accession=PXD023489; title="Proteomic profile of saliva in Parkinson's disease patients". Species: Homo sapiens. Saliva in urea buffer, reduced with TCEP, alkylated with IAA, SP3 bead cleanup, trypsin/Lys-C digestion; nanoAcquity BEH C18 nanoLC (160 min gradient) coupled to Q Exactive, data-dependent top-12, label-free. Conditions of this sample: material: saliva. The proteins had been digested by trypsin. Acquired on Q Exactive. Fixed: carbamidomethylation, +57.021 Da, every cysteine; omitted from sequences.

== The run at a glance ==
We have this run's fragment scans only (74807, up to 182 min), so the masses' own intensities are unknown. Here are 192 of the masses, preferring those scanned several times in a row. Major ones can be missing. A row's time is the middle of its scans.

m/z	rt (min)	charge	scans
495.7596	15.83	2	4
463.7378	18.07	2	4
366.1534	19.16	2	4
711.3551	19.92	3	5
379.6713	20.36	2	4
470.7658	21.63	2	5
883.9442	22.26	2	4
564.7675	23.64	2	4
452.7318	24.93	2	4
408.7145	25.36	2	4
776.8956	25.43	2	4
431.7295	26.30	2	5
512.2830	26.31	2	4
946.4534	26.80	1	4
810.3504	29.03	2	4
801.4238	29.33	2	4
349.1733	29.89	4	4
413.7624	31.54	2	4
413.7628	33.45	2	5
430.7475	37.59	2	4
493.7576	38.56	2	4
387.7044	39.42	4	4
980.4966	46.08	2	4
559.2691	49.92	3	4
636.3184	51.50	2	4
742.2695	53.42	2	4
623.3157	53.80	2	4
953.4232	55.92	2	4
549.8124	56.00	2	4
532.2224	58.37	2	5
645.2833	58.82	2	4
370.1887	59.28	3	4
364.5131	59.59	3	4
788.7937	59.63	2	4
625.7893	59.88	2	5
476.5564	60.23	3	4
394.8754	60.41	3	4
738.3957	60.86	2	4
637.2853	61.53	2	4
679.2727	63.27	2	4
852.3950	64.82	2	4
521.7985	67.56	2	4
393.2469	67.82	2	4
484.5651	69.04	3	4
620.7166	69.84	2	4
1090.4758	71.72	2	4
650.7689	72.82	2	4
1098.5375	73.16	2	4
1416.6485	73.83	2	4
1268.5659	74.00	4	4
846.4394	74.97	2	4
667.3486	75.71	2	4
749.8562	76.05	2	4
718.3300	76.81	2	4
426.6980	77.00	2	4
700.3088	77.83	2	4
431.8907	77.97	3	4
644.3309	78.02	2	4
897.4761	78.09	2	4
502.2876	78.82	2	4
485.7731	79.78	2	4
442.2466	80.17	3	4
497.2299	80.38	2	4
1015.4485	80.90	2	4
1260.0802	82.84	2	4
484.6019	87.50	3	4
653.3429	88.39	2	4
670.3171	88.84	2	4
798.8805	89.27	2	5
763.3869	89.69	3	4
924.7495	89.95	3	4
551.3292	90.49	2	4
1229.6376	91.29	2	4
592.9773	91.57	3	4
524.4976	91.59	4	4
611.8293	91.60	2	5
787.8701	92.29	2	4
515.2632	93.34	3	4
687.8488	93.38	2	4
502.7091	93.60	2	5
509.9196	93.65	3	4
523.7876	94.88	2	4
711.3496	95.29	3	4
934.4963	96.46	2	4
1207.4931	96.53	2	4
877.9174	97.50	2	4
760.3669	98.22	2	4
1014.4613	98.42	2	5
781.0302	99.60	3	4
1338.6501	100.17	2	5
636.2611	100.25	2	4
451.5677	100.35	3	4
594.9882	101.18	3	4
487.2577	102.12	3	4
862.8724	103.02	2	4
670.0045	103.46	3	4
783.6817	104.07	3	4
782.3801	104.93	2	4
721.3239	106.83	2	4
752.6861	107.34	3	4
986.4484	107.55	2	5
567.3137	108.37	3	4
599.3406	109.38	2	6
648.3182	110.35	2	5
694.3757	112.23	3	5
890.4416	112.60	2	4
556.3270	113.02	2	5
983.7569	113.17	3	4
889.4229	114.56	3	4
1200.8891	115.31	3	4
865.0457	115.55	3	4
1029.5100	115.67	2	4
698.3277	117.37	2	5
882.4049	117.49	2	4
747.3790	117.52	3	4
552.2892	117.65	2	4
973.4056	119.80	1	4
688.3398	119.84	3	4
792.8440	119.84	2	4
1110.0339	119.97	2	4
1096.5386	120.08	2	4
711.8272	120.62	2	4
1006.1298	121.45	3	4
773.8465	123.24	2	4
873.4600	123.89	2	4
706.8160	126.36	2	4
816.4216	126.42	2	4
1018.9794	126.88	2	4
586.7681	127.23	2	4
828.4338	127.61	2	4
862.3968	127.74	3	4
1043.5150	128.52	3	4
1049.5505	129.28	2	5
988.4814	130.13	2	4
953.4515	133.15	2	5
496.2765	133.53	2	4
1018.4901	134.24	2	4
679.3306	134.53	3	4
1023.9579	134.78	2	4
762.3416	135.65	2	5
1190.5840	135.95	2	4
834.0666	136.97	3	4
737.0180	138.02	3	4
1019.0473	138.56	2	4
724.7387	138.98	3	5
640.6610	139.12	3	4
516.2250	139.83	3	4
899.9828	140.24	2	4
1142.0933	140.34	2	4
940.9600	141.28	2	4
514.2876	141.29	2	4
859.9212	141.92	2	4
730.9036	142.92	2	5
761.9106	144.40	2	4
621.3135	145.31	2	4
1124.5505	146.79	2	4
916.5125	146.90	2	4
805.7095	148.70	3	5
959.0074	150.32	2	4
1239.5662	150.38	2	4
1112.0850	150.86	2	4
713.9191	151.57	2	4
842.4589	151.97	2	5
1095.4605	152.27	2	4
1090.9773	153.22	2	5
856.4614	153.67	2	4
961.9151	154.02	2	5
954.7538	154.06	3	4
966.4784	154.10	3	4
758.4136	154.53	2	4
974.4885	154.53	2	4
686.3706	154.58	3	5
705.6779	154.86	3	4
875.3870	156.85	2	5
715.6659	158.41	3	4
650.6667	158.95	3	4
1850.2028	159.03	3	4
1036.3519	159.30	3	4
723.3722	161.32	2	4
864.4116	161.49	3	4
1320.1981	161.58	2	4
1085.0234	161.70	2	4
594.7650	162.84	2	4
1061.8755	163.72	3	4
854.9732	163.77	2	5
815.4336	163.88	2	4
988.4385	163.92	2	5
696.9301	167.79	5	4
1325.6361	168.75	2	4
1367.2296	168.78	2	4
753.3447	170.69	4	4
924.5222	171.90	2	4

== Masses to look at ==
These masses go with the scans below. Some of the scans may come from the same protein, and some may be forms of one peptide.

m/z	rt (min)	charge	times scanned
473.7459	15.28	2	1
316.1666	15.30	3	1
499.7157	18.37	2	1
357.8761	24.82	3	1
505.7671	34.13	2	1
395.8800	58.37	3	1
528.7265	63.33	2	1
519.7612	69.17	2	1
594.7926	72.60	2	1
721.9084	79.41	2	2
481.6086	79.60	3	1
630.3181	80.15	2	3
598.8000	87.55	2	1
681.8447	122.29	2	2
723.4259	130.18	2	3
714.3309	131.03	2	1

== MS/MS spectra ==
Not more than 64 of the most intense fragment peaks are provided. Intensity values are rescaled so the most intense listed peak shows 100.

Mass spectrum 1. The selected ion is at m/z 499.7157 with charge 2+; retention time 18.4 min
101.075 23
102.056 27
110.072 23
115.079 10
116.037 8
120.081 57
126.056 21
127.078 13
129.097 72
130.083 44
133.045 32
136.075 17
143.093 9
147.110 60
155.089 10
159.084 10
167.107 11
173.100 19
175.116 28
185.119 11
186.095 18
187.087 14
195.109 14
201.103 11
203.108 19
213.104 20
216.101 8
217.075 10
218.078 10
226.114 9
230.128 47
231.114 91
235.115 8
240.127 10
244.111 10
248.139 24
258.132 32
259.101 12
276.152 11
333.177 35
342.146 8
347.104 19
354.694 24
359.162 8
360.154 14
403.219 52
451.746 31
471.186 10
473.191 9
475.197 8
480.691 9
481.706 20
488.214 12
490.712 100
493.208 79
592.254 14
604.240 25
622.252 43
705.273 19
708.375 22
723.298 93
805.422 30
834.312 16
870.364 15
Putative peptide: QFTECGEK
Estimated confidence: 0.99
Ions assigned:
imm(E): 102.056
imm(F): 120.081
imm(C(cam)): 133.045
y1: 147.110
a2: 248.139
y2: 276.152
y3: 333.177
int ECG: 347.104
b3-NH3: 360.154
y4-H2O: 475.197
b4-H2O: 488.214
precursor-H2O++: 490.712
y4: 493.208
y5-H2O: 604.240
y5: 622.252
b6-H2O: 705.273
y6: 723.298
b7-H2O: 834.312
y7: 870.364

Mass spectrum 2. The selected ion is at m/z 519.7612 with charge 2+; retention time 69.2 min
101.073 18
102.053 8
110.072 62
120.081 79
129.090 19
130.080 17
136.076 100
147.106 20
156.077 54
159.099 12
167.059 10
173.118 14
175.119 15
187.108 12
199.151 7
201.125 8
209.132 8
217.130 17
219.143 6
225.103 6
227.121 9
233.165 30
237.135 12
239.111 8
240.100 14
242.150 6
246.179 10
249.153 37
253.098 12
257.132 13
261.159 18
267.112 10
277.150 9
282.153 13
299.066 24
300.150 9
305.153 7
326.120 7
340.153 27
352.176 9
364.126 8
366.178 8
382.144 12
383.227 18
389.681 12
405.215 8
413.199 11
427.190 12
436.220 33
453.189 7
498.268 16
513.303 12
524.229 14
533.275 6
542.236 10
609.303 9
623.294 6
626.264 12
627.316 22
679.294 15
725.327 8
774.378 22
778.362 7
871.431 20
Putative peptide: LFVHEWAH
Estimated confidence: 0.98
Ions assigned:
imm(H): 110.072
imm(F): 120.081
y1: 156.077
a2: 233.165
b2: 261.159
y5++: 340.153
int VHE: 366.178
y6++: 389.681
y3: 413.199
int HEW: 453.189
y4-H2O: 524.229
y4: 542.236
y5: 679.294
y6: 778.362

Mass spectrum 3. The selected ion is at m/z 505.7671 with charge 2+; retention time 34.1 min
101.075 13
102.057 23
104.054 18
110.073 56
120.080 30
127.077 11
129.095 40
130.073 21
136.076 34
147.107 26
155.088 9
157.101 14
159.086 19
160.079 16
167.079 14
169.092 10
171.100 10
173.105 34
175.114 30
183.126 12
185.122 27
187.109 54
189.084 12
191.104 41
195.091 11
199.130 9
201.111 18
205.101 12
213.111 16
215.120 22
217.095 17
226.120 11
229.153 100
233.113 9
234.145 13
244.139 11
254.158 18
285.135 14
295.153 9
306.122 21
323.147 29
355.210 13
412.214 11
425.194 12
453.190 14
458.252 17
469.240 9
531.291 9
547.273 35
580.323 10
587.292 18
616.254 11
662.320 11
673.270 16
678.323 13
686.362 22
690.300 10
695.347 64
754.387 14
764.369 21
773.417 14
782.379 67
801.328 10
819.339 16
Putative peptide: RPTPQDSPI
Estimated confidence: 0.98
Ions assigned:
y2: 229.153
b2: 254.158
b3: 355.210
b5: 580.323
b6-NH3: 678.323
b6: 695.347
a7: 754.387
b7-H2O: 764.369
b7: 782.379

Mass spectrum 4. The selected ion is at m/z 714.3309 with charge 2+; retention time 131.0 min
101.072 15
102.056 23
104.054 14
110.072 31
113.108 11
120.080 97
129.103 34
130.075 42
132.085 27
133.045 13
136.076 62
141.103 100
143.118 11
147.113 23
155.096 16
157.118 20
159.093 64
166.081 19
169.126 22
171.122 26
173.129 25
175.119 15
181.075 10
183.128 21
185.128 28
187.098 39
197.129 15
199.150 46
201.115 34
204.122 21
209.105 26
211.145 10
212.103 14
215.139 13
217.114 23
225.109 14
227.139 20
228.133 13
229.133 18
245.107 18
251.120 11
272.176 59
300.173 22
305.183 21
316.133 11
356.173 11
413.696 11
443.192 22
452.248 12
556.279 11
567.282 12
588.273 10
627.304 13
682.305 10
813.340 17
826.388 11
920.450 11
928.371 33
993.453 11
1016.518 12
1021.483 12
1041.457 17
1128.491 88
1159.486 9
Putative peptide: IWSIDMDDFTGK
Estimated confidence: 0.99
Ions assigned:
imm(M): 104.054
imm(F): 120.080
y1-H2O: 129.103
y1: 147.113
imm(W): 159.093
a2: 272.176
b2: 300.173
y3: 305.183
y4: 452.248
y5: 567.282
y6: 682.305
y7: 813.340
y8: 928.371
y9: 1041.457
y10: 1128.491

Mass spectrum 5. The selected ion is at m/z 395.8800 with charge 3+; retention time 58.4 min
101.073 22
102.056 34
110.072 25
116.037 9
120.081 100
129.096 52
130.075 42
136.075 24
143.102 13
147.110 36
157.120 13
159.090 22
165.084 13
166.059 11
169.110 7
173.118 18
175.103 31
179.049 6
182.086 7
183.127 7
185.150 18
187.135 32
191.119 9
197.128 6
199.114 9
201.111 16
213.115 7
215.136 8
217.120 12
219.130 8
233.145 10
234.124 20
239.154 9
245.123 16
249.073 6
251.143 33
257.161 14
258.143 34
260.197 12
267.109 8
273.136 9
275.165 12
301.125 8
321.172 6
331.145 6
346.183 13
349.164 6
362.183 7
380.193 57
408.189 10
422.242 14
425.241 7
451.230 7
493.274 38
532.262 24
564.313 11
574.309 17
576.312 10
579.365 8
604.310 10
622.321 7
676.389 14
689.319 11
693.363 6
Putative peptide: IHELAEAFQK
Estimated confidence: 0.99
Ions assigned:
imm(E): 102.056
imm(H): 110.072
imm(F): 120.081
y1: 147.110
y2-H2O: 257.161
y2-NH3: 258.143
b3-H2O: 362.183
b3: 380.193
y3: 422.242
int HELA: 451.230
b4: 493.274
b5: 564.313
y5-H2O: 604.310
y5: 622.321
b6: 693.363

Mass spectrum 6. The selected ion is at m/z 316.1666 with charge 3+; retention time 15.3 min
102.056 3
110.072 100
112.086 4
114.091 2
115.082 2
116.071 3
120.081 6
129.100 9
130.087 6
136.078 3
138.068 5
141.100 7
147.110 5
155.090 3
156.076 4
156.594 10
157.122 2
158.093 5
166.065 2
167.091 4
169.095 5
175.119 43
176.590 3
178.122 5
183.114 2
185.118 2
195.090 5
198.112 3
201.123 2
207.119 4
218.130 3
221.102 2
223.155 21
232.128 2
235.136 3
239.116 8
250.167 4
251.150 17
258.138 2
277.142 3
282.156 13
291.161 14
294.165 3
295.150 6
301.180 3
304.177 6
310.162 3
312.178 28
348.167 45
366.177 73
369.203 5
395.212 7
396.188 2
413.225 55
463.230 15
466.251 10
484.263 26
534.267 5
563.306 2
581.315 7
Putative peptide: HIDPATHR
Estimated confidence: 0.99
Ions assigned:
imm(H): 110.072
imm(R-NH3): 112.086
y2++: 156.594
y1-NH3: 158.093
int PA: 169.095
y1: 175.119
y3-H2O++: 198.112
y3++: 207.119
int TH-H2O: 221.102
a2: 223.155
int TH: 239.116
b2: 251.150
y5-H2O++: 282.156
y5++: 291.161
y2-H2O: 294.165
y2-NH3: 295.150
precursor-H2O+++: 310.162
y2: 312.178
b3-H2O: 348.167
b3: 366.177
y3-H2O: 395.212
y3: 413.225
b4: 463.230
y4-H2O: 466.251
y4: 484.263
b5: 534.267
y5-H2O: 563.306
y5: 581.315

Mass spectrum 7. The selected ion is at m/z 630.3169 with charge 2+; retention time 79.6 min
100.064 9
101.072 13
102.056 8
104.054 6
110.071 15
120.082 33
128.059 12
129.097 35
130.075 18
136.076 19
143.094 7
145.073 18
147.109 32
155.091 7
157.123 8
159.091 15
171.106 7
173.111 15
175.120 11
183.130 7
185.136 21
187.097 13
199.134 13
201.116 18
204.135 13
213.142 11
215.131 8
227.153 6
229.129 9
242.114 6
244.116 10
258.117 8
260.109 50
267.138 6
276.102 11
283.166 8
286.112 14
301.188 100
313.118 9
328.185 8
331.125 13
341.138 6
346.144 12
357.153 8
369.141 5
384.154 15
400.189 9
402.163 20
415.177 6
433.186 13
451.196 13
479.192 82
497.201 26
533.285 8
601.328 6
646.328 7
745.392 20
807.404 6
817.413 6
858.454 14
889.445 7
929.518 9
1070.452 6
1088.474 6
Putative peptide: SGDAAIVDMVPGK
Estimated confidence: 0.99
Ions assigned:
imm(M): 104.054
y2: 204.135
y3: 301.188
b4-H2O: 313.118
int IVD: 328.185
b4: 331.125
int VDM: 346.144
b5-H2O: 384.154
b5: 402.163
y6: 646.328
y7: 745.392
y9: 929.518

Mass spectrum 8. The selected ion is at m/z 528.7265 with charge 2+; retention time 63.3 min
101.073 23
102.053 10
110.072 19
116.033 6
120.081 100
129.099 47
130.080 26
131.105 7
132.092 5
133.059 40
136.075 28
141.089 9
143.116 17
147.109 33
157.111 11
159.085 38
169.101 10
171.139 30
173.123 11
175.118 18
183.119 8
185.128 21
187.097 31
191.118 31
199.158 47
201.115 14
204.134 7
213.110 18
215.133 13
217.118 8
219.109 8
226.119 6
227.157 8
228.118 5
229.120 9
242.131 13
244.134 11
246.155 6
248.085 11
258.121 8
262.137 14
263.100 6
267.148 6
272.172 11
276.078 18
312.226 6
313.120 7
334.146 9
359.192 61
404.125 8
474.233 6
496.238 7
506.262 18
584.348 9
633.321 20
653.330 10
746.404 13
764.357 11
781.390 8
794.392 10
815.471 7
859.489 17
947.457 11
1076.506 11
Putative peptide: DCQFFPDK
Estimated confidence: 0.99
Ions assigned:
imm(F): 120.081
y2: 262.137
y3: 359.192
b3: 404.125
y4: 506.262
y5: 653.330
y6-NH3: 764.357
y6: 781.390

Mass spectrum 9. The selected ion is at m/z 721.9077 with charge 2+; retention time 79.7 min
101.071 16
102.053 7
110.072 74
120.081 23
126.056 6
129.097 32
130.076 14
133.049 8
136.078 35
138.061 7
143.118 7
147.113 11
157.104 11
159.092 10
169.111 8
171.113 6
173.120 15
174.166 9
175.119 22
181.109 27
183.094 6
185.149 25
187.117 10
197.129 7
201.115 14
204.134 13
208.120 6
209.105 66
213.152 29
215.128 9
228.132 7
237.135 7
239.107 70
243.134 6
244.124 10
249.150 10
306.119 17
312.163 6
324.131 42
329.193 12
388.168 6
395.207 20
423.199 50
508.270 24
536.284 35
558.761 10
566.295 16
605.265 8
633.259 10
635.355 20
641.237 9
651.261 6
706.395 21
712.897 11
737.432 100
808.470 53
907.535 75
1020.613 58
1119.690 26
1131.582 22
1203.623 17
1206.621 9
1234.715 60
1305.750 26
Putative peptide: HADVIVAPPTLPGR
Estimated confidence: 0.99
Ions assigned:
imm(H): 110.072
int VA-CO: 143.118
int VA: 171.113
y1: 175.119
a2: 181.109
b2: 209.105
b3-H2O: 306.119
y3-NH3: 312.163
b3: 324.131
y3: 329.193
a4: 395.207
b4: 423.199
b5: 536.284
b6: 635.355
b7: 706.395
precursor-H2O++: 712.897
y7: 737.432
y8: 808.470
y9: 907.535
y10: 1020.613
y11: 1119.690
y12: 1234.715
y13: 1305.750

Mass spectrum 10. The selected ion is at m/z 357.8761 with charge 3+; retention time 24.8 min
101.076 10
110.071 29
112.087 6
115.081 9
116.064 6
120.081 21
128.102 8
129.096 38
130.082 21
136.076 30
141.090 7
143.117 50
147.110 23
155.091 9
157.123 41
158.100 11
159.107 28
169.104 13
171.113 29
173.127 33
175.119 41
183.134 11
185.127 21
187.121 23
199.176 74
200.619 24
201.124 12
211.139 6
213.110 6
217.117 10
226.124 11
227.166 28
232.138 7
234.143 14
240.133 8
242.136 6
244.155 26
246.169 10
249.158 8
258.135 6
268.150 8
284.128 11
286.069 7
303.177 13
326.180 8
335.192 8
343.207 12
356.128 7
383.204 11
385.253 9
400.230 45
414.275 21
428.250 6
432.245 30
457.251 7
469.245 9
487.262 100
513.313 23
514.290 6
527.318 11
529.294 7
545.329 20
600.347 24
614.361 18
Putative peptide: TIVSGTLPQR
Estimated confidence: 0.80
Ions assigned:
imm(R-NH3): 112.087
y1: 175.119
y3++: 200.619
y3++ 13C: 201.124
y2: 303.177
y3-NH3: 383.204
y3: 400.230
y4: 513.313
y5: 614.361

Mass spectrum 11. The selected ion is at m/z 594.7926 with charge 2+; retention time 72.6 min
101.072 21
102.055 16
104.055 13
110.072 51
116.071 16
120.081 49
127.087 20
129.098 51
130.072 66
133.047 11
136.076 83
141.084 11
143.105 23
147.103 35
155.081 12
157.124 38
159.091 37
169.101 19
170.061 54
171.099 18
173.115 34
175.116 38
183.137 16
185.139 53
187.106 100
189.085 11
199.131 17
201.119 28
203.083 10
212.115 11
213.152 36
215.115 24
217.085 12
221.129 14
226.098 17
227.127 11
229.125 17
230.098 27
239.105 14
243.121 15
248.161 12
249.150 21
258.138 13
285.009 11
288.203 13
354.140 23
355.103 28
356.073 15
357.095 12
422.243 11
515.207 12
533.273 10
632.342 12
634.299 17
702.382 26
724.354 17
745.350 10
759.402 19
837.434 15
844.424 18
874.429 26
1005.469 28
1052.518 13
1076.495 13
Putative peptide: STYLFEATEK
Estimated confidence: 0.35
Ions assigned:
imm(E): 102.055
imm(F): 120.081
imm(Y): 136.076
b2: 189.085
y6: 724.354
y7: 837.434

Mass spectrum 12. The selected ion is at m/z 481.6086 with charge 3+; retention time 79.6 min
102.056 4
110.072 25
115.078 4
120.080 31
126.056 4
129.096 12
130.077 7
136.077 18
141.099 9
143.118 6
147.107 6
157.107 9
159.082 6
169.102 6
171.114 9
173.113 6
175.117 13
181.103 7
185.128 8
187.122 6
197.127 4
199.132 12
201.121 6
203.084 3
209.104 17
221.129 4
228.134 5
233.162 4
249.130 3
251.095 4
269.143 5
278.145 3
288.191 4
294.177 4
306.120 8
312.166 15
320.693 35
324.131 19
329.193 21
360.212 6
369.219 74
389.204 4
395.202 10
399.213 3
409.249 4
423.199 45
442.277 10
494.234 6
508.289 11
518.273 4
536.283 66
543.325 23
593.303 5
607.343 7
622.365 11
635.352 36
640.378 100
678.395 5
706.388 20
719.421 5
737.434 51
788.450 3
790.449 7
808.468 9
Same neutral mass as scan 9, in a different charge state and at about the same time. Shared peaks include scan 9's b4, b5, b6, b7, y1, y3, y7 and y8.
Putative peptide: HADVIVAPPTLPGR
Estimated confidence: 0.99
Ions assigned:
imm(H): 110.072
int VA-CO: 143.118
y1-H2O: 157.107
int VA: 171.114
y1: 175.117
b2: 209.104
b3-H2O: 306.120
y3-NH3: 312.166
y6++: 320.693
b3: 324.131
y3: 329.193
y7-H2O++: 360.212
y7++: 369.219
a4: 395.202
b4: 423.199
y4: 442.277
a5: 508.289
b5-H2O: 518.273
b5: 536.283
y5: 543.325
y6-H2O: 622.365
b6: 635.352
y6: 640.378
a7: 678.395
b7: 706.388
y7-H2O: 719.421
y7: 737.434
y8: 808.468

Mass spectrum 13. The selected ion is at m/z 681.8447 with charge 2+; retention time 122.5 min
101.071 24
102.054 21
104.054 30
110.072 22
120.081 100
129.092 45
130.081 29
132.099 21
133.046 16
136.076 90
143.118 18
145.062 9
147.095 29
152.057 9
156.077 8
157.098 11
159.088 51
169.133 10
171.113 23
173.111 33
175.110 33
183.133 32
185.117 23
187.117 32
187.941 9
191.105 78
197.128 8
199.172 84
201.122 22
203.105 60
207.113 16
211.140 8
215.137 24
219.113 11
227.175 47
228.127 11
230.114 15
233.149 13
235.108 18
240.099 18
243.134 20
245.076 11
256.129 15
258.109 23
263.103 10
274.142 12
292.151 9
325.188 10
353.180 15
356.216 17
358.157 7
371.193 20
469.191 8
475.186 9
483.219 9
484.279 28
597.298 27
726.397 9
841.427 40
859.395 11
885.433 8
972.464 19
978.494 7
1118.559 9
Putative peptide: IIEQIEDMVTTA
Estimated confidence: 0.99
Ions assigned:
imm(Q): 101.071
imm(E): 102.054
imm(M): 104.054
y2: 191.105
b2: 227.175
y3-H2O: 274.142
y3: 292.151
b3: 356.216
b4: 484.279
b6: 726.397
b7: 841.427
b8: 972.464

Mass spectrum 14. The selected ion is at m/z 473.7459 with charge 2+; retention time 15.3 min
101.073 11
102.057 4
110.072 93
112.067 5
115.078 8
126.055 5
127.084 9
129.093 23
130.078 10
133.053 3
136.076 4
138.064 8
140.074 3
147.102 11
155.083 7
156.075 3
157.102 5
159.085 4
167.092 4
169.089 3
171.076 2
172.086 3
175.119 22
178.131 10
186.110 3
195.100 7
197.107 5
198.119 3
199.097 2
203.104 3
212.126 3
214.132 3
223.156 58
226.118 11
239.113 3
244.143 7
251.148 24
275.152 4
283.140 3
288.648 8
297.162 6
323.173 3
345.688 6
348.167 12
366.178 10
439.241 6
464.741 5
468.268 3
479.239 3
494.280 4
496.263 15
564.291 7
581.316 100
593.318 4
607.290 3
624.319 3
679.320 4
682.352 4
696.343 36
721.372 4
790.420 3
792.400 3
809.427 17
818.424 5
Same neutral mass as scan 6, in a different charge state and at about the same time. Recurring here: that scan's b2, b3, y1 and y5.
Putative peptide: HIDPATHR
Estimated confidence: 0.95
Ions assigned:
imm(H): 110.072
y1: 175.119
a2: 223.156
int TH: 239.113
b2: 251.148
b3-H2O: 348.167
b3: 366.178
precursor-H2O++: 464.741
y5-NH3: 564.291
y5: 581.316
y6-NH3: 679.320
y6: 696.343
y7-NH3: 792.400
y7: 809.427

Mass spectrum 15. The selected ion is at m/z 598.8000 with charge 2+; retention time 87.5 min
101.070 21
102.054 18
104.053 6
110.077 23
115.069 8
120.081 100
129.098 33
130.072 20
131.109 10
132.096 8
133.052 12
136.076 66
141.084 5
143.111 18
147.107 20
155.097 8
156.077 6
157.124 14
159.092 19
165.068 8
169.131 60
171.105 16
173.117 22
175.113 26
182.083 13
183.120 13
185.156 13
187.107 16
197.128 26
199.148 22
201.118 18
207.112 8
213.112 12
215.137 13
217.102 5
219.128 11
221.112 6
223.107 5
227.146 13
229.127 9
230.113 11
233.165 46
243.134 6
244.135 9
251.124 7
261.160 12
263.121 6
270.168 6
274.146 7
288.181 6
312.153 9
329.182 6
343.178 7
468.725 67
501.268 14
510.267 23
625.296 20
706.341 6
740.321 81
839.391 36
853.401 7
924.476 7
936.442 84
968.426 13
Putative peptide: FLPVDDTSFR
Estimated confidence: 0.99
Ions assigned:
imm(F): 120.081
a2: 233.165
b2: 261.160
int PVD: 312.153
y8++: 468.725
y4: 510.267
y5: 625.296
y6: 740.321
y7: 839.391
y8: 936.442

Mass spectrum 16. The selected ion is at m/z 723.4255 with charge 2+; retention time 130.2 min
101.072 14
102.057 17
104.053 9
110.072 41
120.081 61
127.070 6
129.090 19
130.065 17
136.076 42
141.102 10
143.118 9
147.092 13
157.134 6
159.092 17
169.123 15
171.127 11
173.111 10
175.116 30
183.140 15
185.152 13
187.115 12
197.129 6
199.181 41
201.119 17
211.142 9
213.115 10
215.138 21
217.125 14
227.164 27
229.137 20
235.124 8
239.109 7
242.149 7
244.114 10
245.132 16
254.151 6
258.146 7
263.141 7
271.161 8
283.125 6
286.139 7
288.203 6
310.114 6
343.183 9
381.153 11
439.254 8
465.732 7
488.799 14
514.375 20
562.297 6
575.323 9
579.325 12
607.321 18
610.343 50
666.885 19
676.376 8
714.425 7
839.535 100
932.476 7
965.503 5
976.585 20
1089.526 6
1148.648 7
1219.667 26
Putative peptide: LLAGDHPIDLLLR
Estimated confidence: 0.99
Ions assigned:
imm(H): 110.072
y1: 175.116
a2: 199.181
int LAG: 242.149
y2: 288.203
int GDH: 310.114
int AGDH: 381.153
int PIDL: 439.254
y8++: 488.799
y4: 514.375
a6: 579.325
b6: 607.321
y11++: 610.343
y12++: 666.885
precursor-H2O++: 714.425
y7: 839.535
b9: 932.476
y8: 976.585
y10: 1148.648
y11: 1219.667

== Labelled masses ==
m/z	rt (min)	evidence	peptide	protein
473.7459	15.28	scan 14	HIDPATHR	FASN
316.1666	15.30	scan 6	HIDPATHR	FASN
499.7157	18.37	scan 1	QFTECGEK	CLCA4
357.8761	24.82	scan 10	TIVSGTLPQR (uncertain)	FASN, if the peptide is right
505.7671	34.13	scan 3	RPTPQDSPI	FASN
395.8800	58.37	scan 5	IHELAEAFQK	CHI3L2
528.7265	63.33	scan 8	DCQFFPDK	CLCA4
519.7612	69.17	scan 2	LFVHEWAH	CLCA4
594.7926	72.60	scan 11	STYLFEATEK (only a guess)	CLCA4, if the peptide is right
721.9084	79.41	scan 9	HADVIVAPPTLPGR	CLCA4
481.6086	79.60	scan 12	HADVIVAPPTLPGR	CLCA4
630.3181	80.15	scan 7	SGDAAIVDMVPGK	EEF1A1 (or a close relative)
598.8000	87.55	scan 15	FLPVDDTSFR	FASN
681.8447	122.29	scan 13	IIEQIEDMVTTA	CLCA4
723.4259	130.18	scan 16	LLAGDHPIDLLLR	SPARCL1
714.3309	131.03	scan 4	IWSIDMDDFTGK	CHI3L2

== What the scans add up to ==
- Scans 1, 2, 8, 9, 12 and 13: 5 peptides of Calcium-activated chloride channel regulator 4 (CLCA4, Q14CN2). These scans cover residues 48-59, 100-113, 120-127, 152-159 and 222-229 of its 919 residues. Scan 11 may belong here too.
- Scans 3, 6, 14 and 15: 3 peptides of Fatty acid synthase (FASN, P49327). These scans cover residues 1056-1063 and 1405-1423 of its 2511 residues. Scan 10 may belong here too.
- Scans 4 and 5: 2 peptides of Chitinase-3-like protein 2 (CHI3L2, Q15782). These scans cover residues 159-168 and 359-370 of its 390 residues.